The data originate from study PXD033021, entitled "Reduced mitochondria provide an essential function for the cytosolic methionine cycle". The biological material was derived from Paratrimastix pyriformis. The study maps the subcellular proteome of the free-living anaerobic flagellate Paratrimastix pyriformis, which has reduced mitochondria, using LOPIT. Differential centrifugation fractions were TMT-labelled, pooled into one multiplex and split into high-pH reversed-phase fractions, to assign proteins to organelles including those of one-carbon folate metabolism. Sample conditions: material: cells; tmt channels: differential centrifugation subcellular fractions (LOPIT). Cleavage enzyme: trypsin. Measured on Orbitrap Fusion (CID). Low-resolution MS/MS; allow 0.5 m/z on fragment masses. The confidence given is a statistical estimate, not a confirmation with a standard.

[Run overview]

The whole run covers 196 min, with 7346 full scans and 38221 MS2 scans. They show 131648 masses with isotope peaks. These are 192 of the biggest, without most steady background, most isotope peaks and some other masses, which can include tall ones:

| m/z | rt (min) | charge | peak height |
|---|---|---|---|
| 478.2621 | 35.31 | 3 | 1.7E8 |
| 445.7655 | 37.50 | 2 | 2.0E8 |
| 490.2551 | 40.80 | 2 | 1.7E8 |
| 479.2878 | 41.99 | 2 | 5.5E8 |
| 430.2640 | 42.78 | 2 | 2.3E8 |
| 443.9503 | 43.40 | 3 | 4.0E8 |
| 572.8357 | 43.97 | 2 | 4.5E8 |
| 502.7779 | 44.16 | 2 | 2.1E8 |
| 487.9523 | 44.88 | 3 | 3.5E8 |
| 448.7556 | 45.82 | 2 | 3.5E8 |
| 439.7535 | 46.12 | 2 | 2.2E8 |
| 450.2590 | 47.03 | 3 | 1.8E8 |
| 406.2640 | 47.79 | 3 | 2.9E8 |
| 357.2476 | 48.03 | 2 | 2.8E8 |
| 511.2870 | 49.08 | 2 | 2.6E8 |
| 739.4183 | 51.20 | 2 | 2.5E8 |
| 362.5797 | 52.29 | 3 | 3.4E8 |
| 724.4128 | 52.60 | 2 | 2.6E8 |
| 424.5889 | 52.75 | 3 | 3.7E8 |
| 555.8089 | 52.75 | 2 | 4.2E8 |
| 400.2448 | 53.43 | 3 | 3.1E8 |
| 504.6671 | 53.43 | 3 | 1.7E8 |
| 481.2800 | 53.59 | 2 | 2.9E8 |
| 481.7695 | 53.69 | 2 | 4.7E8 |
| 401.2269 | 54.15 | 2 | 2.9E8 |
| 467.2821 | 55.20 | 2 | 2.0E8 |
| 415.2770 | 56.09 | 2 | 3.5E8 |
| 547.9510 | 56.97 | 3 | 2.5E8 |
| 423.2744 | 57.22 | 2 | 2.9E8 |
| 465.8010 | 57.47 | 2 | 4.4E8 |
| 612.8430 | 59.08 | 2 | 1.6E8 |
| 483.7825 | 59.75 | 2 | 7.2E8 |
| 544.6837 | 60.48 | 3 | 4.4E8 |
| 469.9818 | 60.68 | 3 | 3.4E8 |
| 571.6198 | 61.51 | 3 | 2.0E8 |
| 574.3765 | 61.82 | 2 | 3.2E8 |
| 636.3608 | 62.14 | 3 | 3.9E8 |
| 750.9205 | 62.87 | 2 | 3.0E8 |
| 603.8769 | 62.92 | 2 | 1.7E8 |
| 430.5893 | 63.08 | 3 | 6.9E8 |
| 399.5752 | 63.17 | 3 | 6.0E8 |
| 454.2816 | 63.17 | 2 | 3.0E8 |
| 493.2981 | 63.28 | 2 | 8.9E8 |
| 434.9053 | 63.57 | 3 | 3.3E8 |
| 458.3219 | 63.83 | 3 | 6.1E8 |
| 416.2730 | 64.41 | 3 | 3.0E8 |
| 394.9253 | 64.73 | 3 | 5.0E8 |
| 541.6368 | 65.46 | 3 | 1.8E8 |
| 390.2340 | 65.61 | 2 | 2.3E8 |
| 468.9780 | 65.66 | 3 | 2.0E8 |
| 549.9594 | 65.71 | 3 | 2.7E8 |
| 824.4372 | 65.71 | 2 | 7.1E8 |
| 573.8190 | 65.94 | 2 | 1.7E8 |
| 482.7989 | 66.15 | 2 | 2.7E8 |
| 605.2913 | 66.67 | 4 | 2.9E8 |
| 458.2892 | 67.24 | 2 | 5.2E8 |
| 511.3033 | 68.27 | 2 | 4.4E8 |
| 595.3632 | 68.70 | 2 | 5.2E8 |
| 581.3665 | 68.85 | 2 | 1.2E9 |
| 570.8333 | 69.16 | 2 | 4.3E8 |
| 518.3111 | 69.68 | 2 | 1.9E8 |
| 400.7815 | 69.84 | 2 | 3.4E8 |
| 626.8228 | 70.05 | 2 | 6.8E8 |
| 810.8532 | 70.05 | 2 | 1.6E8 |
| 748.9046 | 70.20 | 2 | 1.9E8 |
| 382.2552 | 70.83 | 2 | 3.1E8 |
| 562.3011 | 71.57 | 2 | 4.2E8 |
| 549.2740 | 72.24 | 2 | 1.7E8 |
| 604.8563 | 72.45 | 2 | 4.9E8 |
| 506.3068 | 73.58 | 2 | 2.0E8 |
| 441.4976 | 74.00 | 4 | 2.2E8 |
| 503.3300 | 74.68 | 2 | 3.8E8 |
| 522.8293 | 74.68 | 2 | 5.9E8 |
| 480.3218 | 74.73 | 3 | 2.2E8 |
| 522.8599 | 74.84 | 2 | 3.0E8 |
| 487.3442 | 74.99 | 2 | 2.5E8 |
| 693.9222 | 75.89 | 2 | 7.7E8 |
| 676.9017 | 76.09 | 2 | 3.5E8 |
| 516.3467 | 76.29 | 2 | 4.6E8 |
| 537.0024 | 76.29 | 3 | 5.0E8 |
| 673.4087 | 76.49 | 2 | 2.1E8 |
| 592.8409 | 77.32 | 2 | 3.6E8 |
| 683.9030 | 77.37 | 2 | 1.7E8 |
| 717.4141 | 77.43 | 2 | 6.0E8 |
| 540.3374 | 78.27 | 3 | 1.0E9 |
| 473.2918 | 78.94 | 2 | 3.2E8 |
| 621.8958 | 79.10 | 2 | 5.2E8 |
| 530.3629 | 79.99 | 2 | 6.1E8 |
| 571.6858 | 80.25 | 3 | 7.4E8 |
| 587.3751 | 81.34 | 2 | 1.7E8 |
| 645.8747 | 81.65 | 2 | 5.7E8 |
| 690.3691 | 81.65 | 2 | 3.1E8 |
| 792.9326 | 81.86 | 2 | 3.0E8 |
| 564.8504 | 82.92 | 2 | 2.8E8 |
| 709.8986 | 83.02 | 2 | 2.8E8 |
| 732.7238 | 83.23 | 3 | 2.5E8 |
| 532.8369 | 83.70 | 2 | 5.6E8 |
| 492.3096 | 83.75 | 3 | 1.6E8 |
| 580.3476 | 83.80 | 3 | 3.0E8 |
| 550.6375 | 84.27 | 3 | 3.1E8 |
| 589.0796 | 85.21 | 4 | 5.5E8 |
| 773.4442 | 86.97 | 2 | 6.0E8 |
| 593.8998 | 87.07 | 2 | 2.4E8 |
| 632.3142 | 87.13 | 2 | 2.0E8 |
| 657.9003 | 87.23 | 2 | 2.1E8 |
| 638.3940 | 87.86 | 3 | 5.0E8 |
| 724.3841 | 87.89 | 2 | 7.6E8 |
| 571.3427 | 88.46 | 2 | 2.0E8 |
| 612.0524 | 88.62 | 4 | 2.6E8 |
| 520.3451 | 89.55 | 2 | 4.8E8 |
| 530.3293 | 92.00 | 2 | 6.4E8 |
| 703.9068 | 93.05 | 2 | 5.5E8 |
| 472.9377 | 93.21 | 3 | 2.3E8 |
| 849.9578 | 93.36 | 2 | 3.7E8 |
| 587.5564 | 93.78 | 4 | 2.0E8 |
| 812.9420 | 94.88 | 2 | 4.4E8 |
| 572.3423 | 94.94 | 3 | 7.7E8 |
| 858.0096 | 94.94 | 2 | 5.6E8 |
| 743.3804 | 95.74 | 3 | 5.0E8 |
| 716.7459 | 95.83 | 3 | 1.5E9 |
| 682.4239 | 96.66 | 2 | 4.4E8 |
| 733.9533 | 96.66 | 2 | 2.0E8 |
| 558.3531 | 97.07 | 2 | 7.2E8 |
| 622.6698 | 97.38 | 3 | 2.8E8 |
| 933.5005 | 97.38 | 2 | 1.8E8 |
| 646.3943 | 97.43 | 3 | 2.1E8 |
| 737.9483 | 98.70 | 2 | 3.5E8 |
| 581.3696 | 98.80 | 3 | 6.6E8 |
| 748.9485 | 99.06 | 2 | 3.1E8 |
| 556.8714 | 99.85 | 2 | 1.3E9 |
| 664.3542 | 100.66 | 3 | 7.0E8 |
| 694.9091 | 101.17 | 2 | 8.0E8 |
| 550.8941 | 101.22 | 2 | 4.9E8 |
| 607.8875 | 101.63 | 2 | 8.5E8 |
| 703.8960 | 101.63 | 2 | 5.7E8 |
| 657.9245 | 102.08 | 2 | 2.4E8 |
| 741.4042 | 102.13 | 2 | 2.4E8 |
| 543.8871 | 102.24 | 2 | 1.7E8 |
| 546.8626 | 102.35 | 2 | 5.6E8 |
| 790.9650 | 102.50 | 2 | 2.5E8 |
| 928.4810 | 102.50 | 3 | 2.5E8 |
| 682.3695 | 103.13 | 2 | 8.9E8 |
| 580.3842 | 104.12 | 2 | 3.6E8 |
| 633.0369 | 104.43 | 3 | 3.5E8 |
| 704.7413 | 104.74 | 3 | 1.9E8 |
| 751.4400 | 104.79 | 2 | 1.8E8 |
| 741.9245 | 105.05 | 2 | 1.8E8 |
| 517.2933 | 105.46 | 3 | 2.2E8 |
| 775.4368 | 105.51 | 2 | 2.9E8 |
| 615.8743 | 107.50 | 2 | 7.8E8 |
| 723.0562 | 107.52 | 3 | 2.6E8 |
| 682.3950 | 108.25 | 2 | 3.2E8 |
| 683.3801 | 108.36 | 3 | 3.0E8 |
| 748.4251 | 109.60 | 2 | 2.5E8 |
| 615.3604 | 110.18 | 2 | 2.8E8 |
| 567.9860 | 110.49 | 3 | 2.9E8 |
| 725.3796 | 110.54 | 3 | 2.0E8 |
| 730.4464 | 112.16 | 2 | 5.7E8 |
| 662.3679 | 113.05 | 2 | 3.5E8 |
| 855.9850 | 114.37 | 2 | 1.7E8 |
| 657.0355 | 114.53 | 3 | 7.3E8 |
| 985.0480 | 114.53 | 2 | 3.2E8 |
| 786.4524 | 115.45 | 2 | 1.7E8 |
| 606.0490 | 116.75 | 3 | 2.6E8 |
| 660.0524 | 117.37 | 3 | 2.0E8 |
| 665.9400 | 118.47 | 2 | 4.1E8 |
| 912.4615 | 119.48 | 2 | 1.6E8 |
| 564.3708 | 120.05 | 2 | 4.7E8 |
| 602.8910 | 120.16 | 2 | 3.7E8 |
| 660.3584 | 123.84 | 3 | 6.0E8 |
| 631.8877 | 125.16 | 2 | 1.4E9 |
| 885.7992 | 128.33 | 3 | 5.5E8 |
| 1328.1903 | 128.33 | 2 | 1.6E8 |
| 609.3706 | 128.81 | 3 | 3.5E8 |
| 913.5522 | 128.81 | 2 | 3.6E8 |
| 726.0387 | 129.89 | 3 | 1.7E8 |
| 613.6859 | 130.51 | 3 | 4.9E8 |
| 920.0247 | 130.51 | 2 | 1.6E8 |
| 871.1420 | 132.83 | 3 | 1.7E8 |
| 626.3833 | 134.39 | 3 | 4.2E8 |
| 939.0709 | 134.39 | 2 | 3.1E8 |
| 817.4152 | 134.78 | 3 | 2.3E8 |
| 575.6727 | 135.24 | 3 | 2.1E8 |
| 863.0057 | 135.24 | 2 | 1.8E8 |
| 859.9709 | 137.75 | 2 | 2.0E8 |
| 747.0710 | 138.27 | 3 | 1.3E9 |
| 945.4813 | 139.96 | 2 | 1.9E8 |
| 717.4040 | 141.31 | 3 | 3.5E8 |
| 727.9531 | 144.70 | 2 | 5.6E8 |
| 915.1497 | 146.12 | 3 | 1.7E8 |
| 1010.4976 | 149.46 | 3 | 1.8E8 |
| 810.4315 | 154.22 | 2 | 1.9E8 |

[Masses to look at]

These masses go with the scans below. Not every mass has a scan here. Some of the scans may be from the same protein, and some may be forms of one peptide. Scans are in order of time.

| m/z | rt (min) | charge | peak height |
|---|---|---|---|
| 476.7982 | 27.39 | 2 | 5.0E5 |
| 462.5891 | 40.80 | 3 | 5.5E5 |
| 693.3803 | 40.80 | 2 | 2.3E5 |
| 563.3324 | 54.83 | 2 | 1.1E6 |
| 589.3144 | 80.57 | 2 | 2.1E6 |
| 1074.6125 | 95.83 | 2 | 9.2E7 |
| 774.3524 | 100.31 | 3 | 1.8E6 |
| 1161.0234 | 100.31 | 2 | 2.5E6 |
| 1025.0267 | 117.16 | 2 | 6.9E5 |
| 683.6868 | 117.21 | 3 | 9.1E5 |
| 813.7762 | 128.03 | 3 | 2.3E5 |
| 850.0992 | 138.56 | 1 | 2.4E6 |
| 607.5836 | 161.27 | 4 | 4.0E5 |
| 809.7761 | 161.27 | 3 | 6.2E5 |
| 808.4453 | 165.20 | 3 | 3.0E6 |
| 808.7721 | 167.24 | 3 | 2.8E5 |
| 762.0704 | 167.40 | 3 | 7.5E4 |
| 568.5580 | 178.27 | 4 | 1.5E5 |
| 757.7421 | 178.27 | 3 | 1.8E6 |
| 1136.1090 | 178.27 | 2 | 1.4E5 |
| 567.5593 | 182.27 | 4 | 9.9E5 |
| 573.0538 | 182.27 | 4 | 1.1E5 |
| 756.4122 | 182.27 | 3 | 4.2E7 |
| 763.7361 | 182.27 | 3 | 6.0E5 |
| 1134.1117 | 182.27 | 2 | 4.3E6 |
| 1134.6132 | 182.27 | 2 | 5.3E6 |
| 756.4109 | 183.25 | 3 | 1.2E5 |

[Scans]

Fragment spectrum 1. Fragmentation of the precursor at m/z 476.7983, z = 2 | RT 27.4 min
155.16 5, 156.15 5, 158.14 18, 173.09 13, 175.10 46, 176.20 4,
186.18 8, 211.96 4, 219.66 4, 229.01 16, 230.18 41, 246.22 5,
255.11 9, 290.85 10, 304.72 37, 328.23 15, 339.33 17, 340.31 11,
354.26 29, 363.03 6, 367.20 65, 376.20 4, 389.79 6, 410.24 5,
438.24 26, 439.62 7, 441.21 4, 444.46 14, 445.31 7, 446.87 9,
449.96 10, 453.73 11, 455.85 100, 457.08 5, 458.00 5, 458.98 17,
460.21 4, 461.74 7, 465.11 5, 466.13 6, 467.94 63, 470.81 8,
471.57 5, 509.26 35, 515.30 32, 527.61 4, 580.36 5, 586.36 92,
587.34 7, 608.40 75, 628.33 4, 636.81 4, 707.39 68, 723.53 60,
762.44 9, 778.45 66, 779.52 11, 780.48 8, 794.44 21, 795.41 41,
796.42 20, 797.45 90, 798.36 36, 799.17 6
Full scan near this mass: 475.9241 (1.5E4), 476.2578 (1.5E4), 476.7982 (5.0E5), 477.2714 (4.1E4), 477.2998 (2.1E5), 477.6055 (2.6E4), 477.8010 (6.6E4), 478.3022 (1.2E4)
Fragment annotation: y1-NH3 at 158.14 | y1 at 175.10 | y2 at 246.22 | b4 2+ at 304.72 | y3-NH3 at 328.23 | a1 at 339.33 | b5 2+ at 354.26 | b1 at 367.20 | a2 at 410.24 | b2 at 438.24 | precursor-H2O 2+ at 467.94 | b3 at 509.26 | y5 at 515.30 | a4 at 580.36 | y6 at 586.36 | y6 iso1 at 587.34 | b4 at 608.40 | b5 at 707.39 | b6 at 778.45 | b6 iso1 at 779.52
Candidate: [TMT6plex]-HAAVVAR, 99%
Protein: Pyruvate, phosphate dikinase (PPDK, A0SNX6)

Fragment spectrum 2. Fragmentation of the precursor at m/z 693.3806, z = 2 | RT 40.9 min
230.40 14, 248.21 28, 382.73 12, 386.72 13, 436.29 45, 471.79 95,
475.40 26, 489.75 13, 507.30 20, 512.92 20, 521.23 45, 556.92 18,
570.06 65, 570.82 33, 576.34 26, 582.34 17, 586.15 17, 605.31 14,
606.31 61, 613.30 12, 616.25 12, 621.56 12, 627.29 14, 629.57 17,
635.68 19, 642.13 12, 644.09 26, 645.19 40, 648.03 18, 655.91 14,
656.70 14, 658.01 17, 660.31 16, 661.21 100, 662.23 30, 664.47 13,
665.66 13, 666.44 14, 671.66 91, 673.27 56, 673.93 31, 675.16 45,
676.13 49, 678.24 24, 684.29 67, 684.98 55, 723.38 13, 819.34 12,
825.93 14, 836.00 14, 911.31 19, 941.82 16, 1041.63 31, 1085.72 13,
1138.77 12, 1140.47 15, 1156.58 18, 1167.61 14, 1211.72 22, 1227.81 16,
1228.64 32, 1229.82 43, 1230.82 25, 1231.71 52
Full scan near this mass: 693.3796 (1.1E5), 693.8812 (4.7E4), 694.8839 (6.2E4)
Fragment annotation: b7 2+ at 436.29 | b8 2+ at 471.79 | b3 at 475.40 | b4 at 576.34 | precursor-H2O 2+ at 684.29 | y7 at 723.38 | b9 at 1041.63 | b11 at 1211.72
Candidate: [TMT6plex]-GGMTSHAAVVAR, 99%
Protein: Pyruvate, phosphate dikinase (PPDK, A0SNX6)

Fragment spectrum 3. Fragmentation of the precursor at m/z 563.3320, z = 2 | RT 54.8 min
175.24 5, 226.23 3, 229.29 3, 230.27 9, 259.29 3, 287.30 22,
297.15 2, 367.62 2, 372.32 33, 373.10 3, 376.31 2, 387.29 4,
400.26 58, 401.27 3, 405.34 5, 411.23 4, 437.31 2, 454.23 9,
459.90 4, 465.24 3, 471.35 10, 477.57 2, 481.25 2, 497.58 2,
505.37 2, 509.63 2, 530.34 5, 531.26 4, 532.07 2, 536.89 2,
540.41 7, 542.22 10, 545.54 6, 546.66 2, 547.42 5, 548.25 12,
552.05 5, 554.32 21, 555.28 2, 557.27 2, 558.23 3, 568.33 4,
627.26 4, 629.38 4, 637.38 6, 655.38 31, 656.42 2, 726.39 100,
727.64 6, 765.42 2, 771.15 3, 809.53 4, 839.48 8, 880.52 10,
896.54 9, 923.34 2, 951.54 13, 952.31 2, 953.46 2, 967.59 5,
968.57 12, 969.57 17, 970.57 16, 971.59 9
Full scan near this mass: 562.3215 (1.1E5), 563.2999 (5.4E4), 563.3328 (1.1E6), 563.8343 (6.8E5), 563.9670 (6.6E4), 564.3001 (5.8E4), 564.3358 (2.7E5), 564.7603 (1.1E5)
Fragment annotation: y1 at 175.24 | a1 at 259.29 | b1 at 287.30 | a2 at 372.32 | b2 at 400.26 | b2 iso1 at 401.27 | y5-NH3 at 454.23 | y5 at 471.35 | a4 at 540.41 | precursor-H2O 2+ at 554.32 | y6 at 558.23 | b4 at 568.33 | y7 at 629.38 | b5-H2O at 637.38 | b5 at 655.38 | b5 iso1 at 656.42 | y8 at 726.39 | b7 at 809.53 | y9 at 839.48 | b8 at 880.52 | b9 at 951.54
Candidate: [TMT6plex]-GLPASPGAAR, 99%
Protein: Pyruvate, phosphate dikinase (PPDK, A0SNX6)

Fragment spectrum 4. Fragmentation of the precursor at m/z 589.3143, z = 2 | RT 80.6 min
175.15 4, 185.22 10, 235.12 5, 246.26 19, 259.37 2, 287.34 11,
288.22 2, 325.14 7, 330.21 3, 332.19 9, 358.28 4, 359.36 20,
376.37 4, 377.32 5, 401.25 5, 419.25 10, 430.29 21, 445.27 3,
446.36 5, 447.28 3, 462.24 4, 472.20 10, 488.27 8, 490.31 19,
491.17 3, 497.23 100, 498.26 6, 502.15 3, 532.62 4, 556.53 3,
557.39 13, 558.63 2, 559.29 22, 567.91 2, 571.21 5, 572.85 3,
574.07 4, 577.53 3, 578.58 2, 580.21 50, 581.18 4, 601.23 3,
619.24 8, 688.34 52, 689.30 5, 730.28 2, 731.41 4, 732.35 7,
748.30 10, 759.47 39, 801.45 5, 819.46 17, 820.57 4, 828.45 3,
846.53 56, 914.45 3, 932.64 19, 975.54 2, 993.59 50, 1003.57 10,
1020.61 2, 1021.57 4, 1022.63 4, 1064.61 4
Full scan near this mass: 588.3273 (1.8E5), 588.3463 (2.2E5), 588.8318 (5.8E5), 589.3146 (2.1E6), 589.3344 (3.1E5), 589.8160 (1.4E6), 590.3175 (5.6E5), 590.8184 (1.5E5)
Fragment annotation: y1 at 175.15 | b2 at 185.22 | y2 at 246.26 | b3 at 332.19 | y3 at 359.36 | b4-H2O at 401.25 | b4 at 419.25 | y4 at 430.29 | y9-H2O 2+ at 488.27 | b5 at 490.31 | b5 iso1 at 491.17 | y9 2+ at 497.23 | y5 at 559.29 | precursor-H2O 2+ at 580.21 | b6 at 619.24 | y6 at 688.34 | y6 iso1 at 689.30 | b7 at 748.30 | y7 at 759.47 | b8-H2O at 801.45 | b8 at 819.46 | b8 iso1 at 820.57 | y8-H2O at 828.45 | y8 at 846.53 | b9-H2O at 914.45 | b9 at 932.64 | y9 at 993.59 | b10 at 1003.57 | y10 at 1064.61
Candidate: LAFSAEEAIAR, 99%
Protein: Pyruvate, phosphate dikinase (PPDK, A0SNX6)

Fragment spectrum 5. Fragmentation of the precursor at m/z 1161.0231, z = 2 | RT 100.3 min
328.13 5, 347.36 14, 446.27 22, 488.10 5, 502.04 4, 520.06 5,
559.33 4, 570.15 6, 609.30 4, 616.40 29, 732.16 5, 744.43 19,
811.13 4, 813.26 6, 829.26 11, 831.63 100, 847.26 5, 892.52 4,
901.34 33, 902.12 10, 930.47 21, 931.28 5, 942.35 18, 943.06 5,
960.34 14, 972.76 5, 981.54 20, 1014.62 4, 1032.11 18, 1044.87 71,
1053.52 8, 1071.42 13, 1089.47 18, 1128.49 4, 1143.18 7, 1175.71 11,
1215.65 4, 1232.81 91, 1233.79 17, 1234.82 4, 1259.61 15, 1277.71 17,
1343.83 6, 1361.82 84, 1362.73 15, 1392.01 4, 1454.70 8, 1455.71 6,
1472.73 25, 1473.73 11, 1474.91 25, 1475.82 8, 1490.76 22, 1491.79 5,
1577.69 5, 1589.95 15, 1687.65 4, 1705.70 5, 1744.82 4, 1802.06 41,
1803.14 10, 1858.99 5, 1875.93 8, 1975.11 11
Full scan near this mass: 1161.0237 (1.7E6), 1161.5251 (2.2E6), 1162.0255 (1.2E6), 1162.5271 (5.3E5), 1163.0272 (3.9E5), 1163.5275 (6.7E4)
Fragment annotation: y3 at 347.36 | y4 at 446.27 | b4 at 520.06 | y5 at 559.33 | y6 at 616.40 | b6 at 732.16 | y7 at 744.43 | b7-H2O at 829.26 | y8 at 831.63 | b7 at 847.26 | y17 2+ at 901.34 | y9 at 930.47 | y9 iso1 at 931.28 | b8-H2O at 942.35 | b8 at 960.34 | y18-H2O 2+ at 972.76 | y18 2+ at 981.54 | y19 2+ at 1032.11 | y10 at 1044.87 | b9-H2O at 1071.42 | b9 at 1089.47 | b10-H2O at 1128.49 | y11 at 1175.71 | y12-NH3 at 1215.65 | y12 at 1232.81 | y12 iso1 at 1233.79 | b11-H2O at 1259.61 | b11 at 1277.71 | y13-H2O at 1343.83 | y13 at 1361.82 | y13 iso1 at 1362.73 | b13-H2O at 1472.73 | y14 at 1474.91 | y14 iso1 at 1475.82 | b13 at 1490.76 | b13 iso1 at 1491.79 | b14 at 1577.69 | y15 at 1589.95 | b15 at 1705.70 | b16-H2O at 1744.82 | y17 at 1802.06 | y17 iso1 at 1803.14 | b17-NH3 at 1858.99 | b17 at 1875.93 | b18 at 1975.11
Candidate: EETC[Carbamidomethyl]PDDIEGMNVSQGIVTAR, 99%
Protein: Pyruvate, phosphate dikinase (PPDK, A0SNX6)

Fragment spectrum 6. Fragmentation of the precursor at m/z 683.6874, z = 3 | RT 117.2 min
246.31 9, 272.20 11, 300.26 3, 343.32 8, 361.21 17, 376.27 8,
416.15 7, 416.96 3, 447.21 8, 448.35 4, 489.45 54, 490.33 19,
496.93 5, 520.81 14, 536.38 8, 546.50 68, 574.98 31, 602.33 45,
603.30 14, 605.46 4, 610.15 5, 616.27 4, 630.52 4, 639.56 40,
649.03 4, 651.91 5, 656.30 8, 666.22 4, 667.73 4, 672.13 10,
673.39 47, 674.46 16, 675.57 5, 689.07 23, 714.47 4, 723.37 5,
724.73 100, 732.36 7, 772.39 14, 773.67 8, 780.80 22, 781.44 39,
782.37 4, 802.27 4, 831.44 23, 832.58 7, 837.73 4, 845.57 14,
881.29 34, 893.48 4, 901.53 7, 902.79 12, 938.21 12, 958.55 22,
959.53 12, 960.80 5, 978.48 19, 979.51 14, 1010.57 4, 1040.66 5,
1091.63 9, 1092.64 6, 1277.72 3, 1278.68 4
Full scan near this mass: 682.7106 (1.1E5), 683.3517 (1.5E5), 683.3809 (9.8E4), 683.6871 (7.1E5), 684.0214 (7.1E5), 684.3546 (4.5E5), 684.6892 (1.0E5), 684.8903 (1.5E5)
Fragment annotation: y2 at 246.31 | y3 at 361.21 | y4 at 489.45 | y4 iso1 at 490.33 | y10 2+ at 536.38 | b9 2+ at 546.50 | b10 2+ at 574.98 | y5 at 602.33 | y11 2+ at 610.15 | b11-H2O 2+ at 630.52 | b11 2+ at 639.56 | y6-NH3 at 656.30 | y6 at 673.39 | y6 iso1 at 674.46 | b12 2+ at 689.07 | b13 2+ at 724.73 | b6 at 732.36 | y7 at 772.39 | b14 2+ at 780.80 | b7 at 831.44 | b7 iso1 at 832.58 | b16-H2O 2+ at 893.48 | y8 at 901.53 | b16 2+ at 902.79 | b17 2+ at 938.21 | y9 at 958.55 | y9 iso1 at 959.53 | b8 at 978.48 | b8 iso1 at 979.51 | b9 at 1091.63 | b9 iso1 at 1092.64 | b11 at 1277.72
Candidate: [TMT6plex]-DGGSGEVFLGEVAIQDAR, 99%
Protein: Pyruvate, phosphate dikinase (PPDK, A0SNX6)

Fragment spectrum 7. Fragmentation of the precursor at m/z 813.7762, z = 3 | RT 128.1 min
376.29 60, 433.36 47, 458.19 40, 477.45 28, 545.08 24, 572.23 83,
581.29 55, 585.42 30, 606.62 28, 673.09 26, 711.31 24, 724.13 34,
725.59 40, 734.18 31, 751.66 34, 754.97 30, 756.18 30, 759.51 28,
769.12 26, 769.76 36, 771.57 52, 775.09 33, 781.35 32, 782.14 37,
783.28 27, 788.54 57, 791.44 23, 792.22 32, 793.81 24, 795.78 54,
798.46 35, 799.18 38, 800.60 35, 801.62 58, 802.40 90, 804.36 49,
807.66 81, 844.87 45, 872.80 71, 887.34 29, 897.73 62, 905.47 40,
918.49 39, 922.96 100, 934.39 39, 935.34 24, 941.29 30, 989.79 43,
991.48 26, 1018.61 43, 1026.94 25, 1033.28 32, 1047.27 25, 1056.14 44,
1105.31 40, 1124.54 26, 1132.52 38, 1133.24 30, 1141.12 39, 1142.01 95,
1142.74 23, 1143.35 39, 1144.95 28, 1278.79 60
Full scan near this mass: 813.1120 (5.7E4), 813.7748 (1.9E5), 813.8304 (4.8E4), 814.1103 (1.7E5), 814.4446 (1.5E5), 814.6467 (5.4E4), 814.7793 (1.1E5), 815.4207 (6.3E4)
Fragment annotation: b2 at 458.19 | y9 2+ at 711.31 | b6 at 804.36 | b7-H2O at 887.34 | b7 at 905.47 | y15 2+ at 991.48 | b8 at 1018.61 | y16-H2O 2+ at 1047.27 | y16 2+ at 1056.14 | b16-NH3 2+ or b16-H2O 2+ at 1124.54 | b16 2+ at 1133.24
Candidate: [TMT6plex]-VEGAFATIM[Oxidation]EWANEIK[TMT6plex]R, 85%; or something unlisted, 15%
Protein: Pyruvate, phosphate dikinase (PPDK, A0SNX6)

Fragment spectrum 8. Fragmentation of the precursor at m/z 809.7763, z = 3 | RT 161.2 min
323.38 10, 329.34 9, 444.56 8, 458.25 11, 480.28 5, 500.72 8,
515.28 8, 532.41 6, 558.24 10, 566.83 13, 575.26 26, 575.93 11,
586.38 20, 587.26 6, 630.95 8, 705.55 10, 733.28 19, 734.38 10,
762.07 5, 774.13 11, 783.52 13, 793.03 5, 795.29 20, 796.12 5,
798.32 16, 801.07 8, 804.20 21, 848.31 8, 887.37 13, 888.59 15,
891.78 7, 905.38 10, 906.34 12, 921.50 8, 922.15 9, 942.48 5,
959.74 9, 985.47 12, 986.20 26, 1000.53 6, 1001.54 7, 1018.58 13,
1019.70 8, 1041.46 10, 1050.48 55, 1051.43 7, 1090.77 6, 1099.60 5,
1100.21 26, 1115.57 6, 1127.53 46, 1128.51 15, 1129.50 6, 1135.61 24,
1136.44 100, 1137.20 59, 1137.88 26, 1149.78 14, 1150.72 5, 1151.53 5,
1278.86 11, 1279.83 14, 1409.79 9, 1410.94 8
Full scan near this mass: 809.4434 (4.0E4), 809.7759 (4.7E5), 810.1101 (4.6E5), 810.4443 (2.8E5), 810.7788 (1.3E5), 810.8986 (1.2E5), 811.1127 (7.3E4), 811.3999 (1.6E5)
Relative to scan 7, this peptide measures about 12.00 Da lighter. Recurring here: that scan's b2, b7 and b8. Shifted by that mass, divided by the ion's charge: that scan's b16 2+ to 1127.53, y9 2+ to 705.55, y15 2+ to 985.47, y16 2+ to 1050.48.
Fragment annotation: y3 2+ at 323.38 | b1 at 329.34 | b2 at 458.25 | y6 2+ at 480.28 | b3 at 515.28 | y2 at 532.41 | b9 2+ or y7 2+ at 575.26 | b4 at 586.38 | b4 iso1 at 587.26 | y9 2+ at 705.55 | b5 at 733.28 | b5 iso1 at 734.38 | y12 2+ at 848.31 | b7-H2O at 887.37 | y5 at 888.59 | b7 at 905.38 | y13 2+ at 921.50 | y6-NH3 at 942.48 | y6 at 959.74 | y15 2+ at 985.47 | b8-H2O at 1000.53 | b8 at 1018.58 | b8 iso1 at 1019.70 | y16 2+ at 1050.48 | b16 2+ at 1127.53 | y7 or b9 at 1149.78 | y8 or b10 at 1278.86 | y9 at 1409.79 | y9 iso1 at 1410.94
Candidate: [TMT6plex]-VEGAFATIMEW[Trp->Kynurenin]ANEIK[TMT6plex]R, 85%; or something unlisted, 15%
Protein: Pyruvate, phosphate dikinase (PPDK, A0SNX6)

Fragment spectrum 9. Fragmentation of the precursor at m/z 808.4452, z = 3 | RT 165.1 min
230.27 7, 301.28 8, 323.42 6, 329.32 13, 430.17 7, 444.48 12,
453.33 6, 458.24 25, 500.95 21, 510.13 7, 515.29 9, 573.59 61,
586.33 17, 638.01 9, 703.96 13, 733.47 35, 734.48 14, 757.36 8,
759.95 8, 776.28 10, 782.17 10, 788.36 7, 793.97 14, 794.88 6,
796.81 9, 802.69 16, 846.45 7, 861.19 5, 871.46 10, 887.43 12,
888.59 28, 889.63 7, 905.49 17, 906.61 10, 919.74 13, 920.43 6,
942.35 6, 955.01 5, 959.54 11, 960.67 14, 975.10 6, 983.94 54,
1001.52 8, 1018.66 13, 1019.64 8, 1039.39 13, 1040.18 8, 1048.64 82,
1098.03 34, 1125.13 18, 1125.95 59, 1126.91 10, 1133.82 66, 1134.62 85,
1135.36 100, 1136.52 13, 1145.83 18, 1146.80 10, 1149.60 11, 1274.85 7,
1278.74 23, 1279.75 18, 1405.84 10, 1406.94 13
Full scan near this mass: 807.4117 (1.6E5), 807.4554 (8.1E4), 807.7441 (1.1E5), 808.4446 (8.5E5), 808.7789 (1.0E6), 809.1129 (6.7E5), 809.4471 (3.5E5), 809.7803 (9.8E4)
Compared with scan 8, the neutral mass is about 3.99 Da lighter. Recurring here: that scan's b3, b4, b5, b7, b8, y3 2+, y5 and y6. Moved by the same mass, divided by the ion's charge: scan 8's b16 2+ to 1125.13, y9 to 1405.84, y12 2+ to 846.45, y13 2+ to 919.74, y15 2+ to 983.94.
Fragment annotation: a1 at 301.28 | y3 2+ at 323.42 | b1 at 329.32 | b7 2+ at 453.33 | b2 at 458.24 | b8 2+ at 510.13 | b3 at 515.29 | y7 2+ at 573.59 | b4 at 586.33 | y8 2+ at 638.01 | b5 at 733.47 | b5 iso1 at 734.48 | precursor-H2O 3+ at 802.69 | y12 2+ at 846.45 | b7-H2O at 887.43 | y5 at 888.59 | y5 iso1 at 889.63 | b7 at 905.49 | b7 iso1 at 906.61 | y13 2+ at 919.74 | y14 2+ at 955.01 | y6 at 959.54 | y15 2+ at 983.94 | b8 at 1018.66 | b8 iso1 at 1019.64 | b16 2+ at 1125.13 | y7 at 1145.83 | y7 iso1 at 1146.80 | b9 at 1149.60 | y8 at 1274.85 | b10 at 1278.74 | b10 iso1 at 1279.75 | y9 at 1405.84
Candidate: [TMT6plex]-VEGAFATIMEWANEIK[TMT6plex]R, 99%
Protein: Pyruvate, phosphate dikinase (PPDK, A0SNX6)

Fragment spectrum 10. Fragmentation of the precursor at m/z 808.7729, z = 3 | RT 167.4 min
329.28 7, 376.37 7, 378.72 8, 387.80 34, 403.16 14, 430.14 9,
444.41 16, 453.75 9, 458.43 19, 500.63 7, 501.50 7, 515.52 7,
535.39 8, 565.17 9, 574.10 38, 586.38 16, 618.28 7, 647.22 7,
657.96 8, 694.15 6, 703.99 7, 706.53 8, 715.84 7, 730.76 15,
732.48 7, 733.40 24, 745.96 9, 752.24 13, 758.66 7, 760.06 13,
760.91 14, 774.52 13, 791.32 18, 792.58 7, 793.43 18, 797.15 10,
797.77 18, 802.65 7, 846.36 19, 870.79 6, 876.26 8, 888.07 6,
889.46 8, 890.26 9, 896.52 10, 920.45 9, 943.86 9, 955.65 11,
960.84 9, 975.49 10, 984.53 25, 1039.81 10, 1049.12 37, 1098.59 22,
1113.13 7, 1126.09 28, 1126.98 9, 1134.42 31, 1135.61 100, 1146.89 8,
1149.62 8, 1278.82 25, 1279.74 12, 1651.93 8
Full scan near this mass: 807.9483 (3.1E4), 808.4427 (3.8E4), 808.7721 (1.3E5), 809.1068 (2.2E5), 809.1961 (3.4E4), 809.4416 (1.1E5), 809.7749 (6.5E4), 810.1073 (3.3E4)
Relative to scan 9, this peptide measures about 0.98 Da heavier. Recurring here: that scan's b1, b2, b4, b5, b9, b10 and y12 2+.
Fragment annotation: b1 at 329.28 | y4 2+ at 387.80 | b2 at 458.43 | y7 2+ at 574.10 | b4 at 586.38 | y9 2+ at 703.99 | b5 at 733.40 | y10 2+ at 760.91 | y4 at 774.52 | y12 2+ at 846.36 | y5 at 889.46 | b14 2+ at 890.26 | y13 2+ at 920.45 | y14 2+ at 955.65 | y15-NH3 2+ or y15-H2O 2+ at 975.49 | y16-H2O 2+ at 1039.81 | b16 2+ at 1126.09 | b9 at 1149.62 | b10 at 1278.82 | b10 iso1 at 1279.74
Candidate: [TMT6plex]-VEGAFATIMEWAN[Deamidated]EIK[TMT6plex]R, 98%
Protein: Pyruvate, phosphate dikinase (PPDK, A0SNX6)

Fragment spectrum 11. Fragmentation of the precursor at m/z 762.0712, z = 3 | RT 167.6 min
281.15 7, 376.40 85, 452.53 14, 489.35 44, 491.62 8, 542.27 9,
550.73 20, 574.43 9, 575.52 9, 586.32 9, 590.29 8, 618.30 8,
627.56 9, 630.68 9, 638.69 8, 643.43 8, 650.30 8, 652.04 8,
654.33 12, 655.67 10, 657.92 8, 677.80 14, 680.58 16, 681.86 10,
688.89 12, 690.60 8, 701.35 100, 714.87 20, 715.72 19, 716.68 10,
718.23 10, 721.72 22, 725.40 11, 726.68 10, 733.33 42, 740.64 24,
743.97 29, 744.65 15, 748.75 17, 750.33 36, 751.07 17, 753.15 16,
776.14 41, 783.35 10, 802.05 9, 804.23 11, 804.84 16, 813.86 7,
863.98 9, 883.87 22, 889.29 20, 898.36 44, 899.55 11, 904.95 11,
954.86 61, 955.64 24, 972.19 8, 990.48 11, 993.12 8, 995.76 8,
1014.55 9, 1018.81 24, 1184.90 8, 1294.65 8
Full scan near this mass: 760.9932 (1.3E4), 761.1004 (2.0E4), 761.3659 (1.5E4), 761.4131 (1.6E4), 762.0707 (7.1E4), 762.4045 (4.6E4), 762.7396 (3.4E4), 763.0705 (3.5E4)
Fragment annotation: y1 at 376.40 | y2 at 489.35 | b9-H2O 2+ at 574.43 | b4 at 586.32 | y3 at 618.30 | y9 2+ at 690.60 | y4 or b5 at 733.33 | b12 2+ or y11 2+ at 776.14 | b14 2+ at 898.36 | b15 2+ at 954.86 | y6 at 990.48 | b8 at 1018.81 | b10 at 1294.65
Candidate: [TMT6plex]-VEGAFATIM[Oxidation]EWAN[Deamidated]EIK[TMT6plex], 98%
Protein: Pyruvate, phosphate dikinase (PPDK, A0SNX6)

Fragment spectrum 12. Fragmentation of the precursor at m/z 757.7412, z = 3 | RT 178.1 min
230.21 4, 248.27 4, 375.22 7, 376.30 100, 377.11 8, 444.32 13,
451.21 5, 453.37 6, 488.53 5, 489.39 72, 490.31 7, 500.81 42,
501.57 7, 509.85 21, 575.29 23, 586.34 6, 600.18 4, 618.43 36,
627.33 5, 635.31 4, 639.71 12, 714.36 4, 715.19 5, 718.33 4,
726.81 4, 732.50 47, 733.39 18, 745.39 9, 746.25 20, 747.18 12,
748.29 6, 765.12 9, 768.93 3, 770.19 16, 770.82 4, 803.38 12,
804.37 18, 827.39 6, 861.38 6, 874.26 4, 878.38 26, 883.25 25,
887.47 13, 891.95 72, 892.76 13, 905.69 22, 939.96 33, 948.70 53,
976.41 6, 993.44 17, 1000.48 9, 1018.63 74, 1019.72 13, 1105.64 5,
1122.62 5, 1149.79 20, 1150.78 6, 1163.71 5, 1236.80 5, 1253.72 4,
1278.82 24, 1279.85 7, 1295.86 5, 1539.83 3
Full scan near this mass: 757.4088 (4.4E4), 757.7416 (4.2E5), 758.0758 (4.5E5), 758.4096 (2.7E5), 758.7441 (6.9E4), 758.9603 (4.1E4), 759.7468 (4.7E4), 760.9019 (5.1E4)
Against scan 8, this peptide measures about 156.11 Da lighter. Shared peaks include scan 8's b4, b7 and b8. Moved by the same mass, divided by the ion's charge: scan 8's y2 to 376.30 (y1 here), y5 to 732.50 (y4 here), y6 to 803.38 (y5 here), y9 to 1253.72 (y8 here), y9 2+ to 627.33 (y8 2+ here).
Fragment annotation: y1 at 376.30 | y1 iso1 at 377.11 | y2 at 489.39 | y2 iso1 at 490.31 | b8-H2O 2+ at 500.81 | b8 2+ at 509.85 | b9 2+ at 575.29 | b4 at 586.34 | y3 at 618.43 | y8 2+ at 627.33 | b10 2+ at 639.71 | y4 at 732.50 | y11 2+ at 770.19 | y5 at 803.38 | b6 at 804.37 | b13 2+ at 827.39 | b14-H2O 2+ at 883.25 | b7-H2O at 887.47 | b14 2+ at 891.95 | b7 at 905.69 | b15-H2O 2+ at 939.96 | b15 2+ at 948.70 | y6 at 993.44 | b8 at 1018.63 | b8 iso1 at 1019.72 | y7-NH3 at 1105.64 | y7 at 1122.62 | b9 at 1149.79 | b9 iso1 at 1150.78 | y8 at 1253.72 | b10 at 1278.82 | b10 iso1 at 1279.85 | b12 at 1539.83
Candidate: [TMT6plex]-VEGAFATIMEW[Trp->Kynurenin]ANEIK[TMT6plex], 90%
Protein: Pyruvate, phosphate dikinase (PPDK, A0SNX6)

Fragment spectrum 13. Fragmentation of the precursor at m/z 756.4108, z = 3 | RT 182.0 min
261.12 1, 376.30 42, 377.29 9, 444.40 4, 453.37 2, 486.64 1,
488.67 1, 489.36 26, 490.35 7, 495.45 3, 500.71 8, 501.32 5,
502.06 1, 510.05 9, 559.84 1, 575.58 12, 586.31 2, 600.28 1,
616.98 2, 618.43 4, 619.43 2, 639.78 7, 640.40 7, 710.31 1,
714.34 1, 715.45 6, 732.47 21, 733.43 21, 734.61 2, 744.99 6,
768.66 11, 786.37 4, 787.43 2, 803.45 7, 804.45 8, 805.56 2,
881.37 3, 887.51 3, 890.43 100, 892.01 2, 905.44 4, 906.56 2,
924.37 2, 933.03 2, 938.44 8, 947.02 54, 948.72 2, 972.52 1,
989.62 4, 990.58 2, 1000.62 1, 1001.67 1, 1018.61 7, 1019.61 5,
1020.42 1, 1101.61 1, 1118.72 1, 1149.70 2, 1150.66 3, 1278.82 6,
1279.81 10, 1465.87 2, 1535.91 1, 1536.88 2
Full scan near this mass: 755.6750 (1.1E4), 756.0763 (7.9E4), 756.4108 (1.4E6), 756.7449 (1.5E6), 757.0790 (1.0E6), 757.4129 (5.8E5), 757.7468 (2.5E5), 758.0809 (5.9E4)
Relative to scan 12, this peptide measures about 3.99 Da lighter. The peaks in common include that scan's b9 2+, b10, b10 2+, y1, y2, y3, y4 and y5. Moved by the same mass, divided by the ion's charge: that scan's b14 2+ to 890.43, y6 to 989.62.
Fragment annotation: y1 at 376.30 | y1 iso1 at 377.29 | y2 at 489.36 | y2 iso1 at 490.35 | y6 2+ at 495.45 | b8-H2O 2+ at 500.71 | b8 2+ at 510.05 | b9 2+ at 575.58 | b4 at 586.31 | y3 at 618.43 | y3 iso1 at 619.43 | b10 2+ at 639.78 | y4 at 732.47 | b5 at 733.43 | b5 iso1 at 734.61 | b12 2+ at 768.66 | y5 at 803.45 | b6 at 804.45 | b6 iso1 at 805.56 | b7-H2O at 887.51 | b14 2+ at 890.43 | y6 at 989.62 | y6 iso1 at 990.58 | b8 at 1018.61 | b8 iso1 at 1019.61 | b9 at 1149.70 | b10 at 1278.82
Candidate: [TMT6plex]-VEGAFATIMEWANEIK[TMT6plex], 99%
Protein: Pyruvate, phosphate dikinase (PPDK, A0SNX6)

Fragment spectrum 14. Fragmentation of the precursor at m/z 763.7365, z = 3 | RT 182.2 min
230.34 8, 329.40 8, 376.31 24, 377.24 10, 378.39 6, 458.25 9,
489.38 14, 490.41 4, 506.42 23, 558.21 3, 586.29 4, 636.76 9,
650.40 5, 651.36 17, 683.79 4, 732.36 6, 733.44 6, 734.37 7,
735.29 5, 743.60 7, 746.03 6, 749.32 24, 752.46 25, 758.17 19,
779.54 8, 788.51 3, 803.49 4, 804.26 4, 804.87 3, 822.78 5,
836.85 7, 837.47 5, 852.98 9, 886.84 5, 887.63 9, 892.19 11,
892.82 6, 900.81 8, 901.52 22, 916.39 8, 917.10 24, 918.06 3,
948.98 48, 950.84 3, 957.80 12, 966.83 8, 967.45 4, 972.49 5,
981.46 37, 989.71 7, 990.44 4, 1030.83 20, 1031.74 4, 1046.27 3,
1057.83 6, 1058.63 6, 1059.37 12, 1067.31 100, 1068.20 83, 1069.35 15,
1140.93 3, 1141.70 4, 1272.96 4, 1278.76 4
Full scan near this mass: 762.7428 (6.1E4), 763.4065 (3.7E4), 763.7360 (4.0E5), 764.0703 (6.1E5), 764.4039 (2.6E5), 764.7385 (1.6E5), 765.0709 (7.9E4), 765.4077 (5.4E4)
Compared with scan 13, this peptide measures about 21.98 Da heavier. Recurring here: that scan's b4, y1, y2, y4, y5 and y6.
Fragment annotation: b1 at 329.40 | y1 at 376.31 | b2 at 458.25 | y2 at 489.38 | y2 iso1 at 490.41 | b4 at 586.29 | y8 2+ at 636.76 | y4 at 732.36 | y10 2+ at 743.60 | precursor-H2O 3+ at 758.17 | y5 at 803.49 | b7-H2O or y13 2+ at 887.63 | b14-H2O 2+ at 892.19 | b15 2+ at 957.80 | y15 2+ at 981.46 | y6 at 989.71
Candidate: [TMT6plex]-VEGAFATIMEWANEIK[TMT6plex] + a sodium ion in place of a proton (+21.982 Da) (site open), 90%
Protein: Pyruvate, phosphate dikinase (PPDK, A0SNX6)

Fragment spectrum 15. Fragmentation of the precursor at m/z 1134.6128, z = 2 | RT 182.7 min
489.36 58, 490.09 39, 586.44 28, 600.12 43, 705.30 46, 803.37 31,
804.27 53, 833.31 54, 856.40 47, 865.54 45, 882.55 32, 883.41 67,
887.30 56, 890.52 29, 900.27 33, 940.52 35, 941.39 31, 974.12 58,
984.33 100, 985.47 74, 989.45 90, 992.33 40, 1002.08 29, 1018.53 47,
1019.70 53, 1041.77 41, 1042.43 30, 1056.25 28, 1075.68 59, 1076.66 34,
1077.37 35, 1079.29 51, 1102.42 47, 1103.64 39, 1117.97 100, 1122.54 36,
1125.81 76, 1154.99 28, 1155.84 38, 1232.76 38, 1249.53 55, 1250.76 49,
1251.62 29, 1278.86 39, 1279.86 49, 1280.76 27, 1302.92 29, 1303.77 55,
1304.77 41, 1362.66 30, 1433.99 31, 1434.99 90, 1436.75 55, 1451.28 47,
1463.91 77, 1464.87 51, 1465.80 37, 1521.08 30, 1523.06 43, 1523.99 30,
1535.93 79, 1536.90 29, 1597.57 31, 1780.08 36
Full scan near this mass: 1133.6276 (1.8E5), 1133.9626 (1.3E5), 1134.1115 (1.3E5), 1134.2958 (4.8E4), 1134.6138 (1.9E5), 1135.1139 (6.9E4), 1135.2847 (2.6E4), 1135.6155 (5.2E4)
Fragment annotation: y2 at 489.36 | b4 at 586.44 | y5 at 803.37 | b6 at 804.27 | y6 at 989.45 | b8 at 1018.53 | y8 at 1249.53 | y9 at 1362.66 | y10 at 1463.91 | y10 iso1 at 1464.87 | b12 at 1535.93 | b12 iso1 at 1536.90
Candidate: [TMT6plex]-VEGAFATIMEWANEIK[TMT6plex] at M+1, 99%
Protein: Pyruvate, phosphate dikinase (PPDK, A0SNX6)

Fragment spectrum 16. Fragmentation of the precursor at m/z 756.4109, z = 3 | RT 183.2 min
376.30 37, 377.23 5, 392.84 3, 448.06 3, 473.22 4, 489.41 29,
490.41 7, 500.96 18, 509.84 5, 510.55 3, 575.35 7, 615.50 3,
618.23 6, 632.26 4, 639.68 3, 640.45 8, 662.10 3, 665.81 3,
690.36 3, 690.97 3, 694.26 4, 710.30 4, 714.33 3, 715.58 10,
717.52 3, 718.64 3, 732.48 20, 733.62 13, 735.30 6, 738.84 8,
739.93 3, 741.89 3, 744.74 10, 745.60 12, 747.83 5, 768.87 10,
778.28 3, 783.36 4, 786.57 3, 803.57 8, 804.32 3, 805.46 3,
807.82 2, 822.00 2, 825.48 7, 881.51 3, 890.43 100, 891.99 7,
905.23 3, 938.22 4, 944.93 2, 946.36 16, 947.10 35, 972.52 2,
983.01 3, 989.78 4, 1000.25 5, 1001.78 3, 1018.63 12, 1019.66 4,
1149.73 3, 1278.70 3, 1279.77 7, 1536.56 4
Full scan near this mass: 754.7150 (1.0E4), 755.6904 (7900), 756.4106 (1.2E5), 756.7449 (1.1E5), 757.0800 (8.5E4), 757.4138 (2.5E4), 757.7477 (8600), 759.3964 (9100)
The same precursor as scan 13. Recurring here: scan 13's b9 2+, b10, b12 2+, b14 2+, y1, y2, y4 and y5.
Fragment annotation: y1 at 376.30 | y1 iso1 at 377.23 | y2 at 489.41 | y2 iso1 at 490.41 | b8-H2O 2+ at 500.96 | b8 2+ at 509.84 | b9 2+ at 575.35 | b5-H2O or y4-NH3 at 715.58 | y4 at 732.48 | b12 2+ at 768.87 | y5 at 803.57 | b13 2+ at 825.48 | b14 2+ at 890.43 | b15 2+ at 946.36 | b8 at 1018.63 | b8 iso1 at 1019.66 | b9 at 1149.73 | b10 at 1278.70
Candidate: [TMT6plex]-VEGAFATIMEWANEIK[TMT6plex], 99%
Protein: Pyruvate, phosphate dikinase (PPDK, A0SNX6)

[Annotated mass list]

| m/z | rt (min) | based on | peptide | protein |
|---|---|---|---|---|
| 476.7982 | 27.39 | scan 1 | [TMT6plex]-HAAVVAR | PPDK |
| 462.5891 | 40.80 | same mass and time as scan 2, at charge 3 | [TMT6plex]-GGMTSHAAVVAR | PPDK |
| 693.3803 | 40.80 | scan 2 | [TMT6plex]-GGMTSHAAVVAR | PPDK |
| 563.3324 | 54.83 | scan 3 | [TMT6plex]-GLPASPGAAR | PPDK |
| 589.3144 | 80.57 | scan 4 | LAFSAEEAIAR | PPDK |
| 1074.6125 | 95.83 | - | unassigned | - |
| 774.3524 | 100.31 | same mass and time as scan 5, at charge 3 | EETC[Carbamidomethyl]PDDIEGMNVSQGIVTAR | PPDK |
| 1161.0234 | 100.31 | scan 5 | EETC[Carbamidomethyl]PDDIEGMNVSQGIVTAR | PPDK |
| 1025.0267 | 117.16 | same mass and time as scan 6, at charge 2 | [TMT6plex]-DGGSGEVFLGEVAIQDAR | PPDK |
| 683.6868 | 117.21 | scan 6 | [TMT6plex]-DGGSGEVFLGEVAIQDAR | PPDK |
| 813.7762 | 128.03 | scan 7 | [TMT6plex]-VEGAFATIM[Oxidation]EWANEIK[TMT6plex]R | PPDK |
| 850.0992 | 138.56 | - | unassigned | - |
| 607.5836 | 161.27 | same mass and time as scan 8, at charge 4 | [TMT6plex]-VEGAFATIMEW[Trp->Kynurenin]ANEIK[TMT6plex]R | PPDK |
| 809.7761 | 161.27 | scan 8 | [TMT6plex]-VEGAFATIMEW[Trp->Kynurenin]ANEIK[TMT6plex]R | PPDK |
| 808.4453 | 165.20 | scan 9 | [TMT6plex]-VEGAFATIMEWANEIK[TMT6plex]R | PPDK |
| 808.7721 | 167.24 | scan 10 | [TMT6plex]-VEGAFATIMEWAN[Deamidated]EIK[TMT6plex]R | PPDK |
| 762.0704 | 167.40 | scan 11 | [TMT6plex]-VEGAFATIM[Oxidation]EWAN[Deamidated]EIK[TMT6plex] | PPDK |
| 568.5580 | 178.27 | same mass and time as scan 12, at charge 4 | [TMT6plex]-VEGAFATIMEW[Trp->Kynurenin]ANEIK[TMT6plex] | PPDK |
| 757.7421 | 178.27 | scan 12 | [TMT6plex]-VEGAFATIMEW[Trp->Kynurenin]ANEIK[TMT6plex] | PPDK |
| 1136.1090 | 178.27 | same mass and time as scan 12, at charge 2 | [TMT6plex]-VEGAFATIMEW[Trp->Kynurenin]ANEIK[TMT6plex] | PPDK |
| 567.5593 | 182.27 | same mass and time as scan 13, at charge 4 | [TMT6plex]-VEGAFATIMEWANEIK[TMT6plex] | PPDK |
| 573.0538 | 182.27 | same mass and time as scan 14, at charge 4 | [TMT6plex]-VEGAFATIMEWANEIK[TMT6plex], carrying a sodium ion in place of a proton (+21.982 Da) at an undetermined site | PPDK |
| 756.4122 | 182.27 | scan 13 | [TMT6plex]-VEGAFATIMEWANEIK[TMT6plex] | PPDK |
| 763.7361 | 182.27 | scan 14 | [TMT6plex]-VEGAFATIMEWANEIK[TMT6plex] with a sodium ion in place of a proton (+21.982 Da) (unlocalised) | PPDK |
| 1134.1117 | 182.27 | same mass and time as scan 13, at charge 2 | [TMT6plex]-VEGAFATIMEWANEIK[TMT6plex] | PPDK |
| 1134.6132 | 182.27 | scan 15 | [TMT6plex]-VEGAFATIMEWANEIK[TMT6plex] at M+1 | PPDK |
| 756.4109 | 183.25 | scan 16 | [TMT6plex]-VEGAFATIMEWANEIK[TMT6plex] | PPDK |

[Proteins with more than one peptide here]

- Scans 1, 2, 3, 4, 5, 6, 7, 8, 9, 10, 11, 12, 13, 14, 15 and 16: 8 peptides of Pyruvate, phosphate dikinase (PPDK, A0SNX6). These scans cover residues 389-398, 401-411, 423-455 and 494-528 of its 878 residues.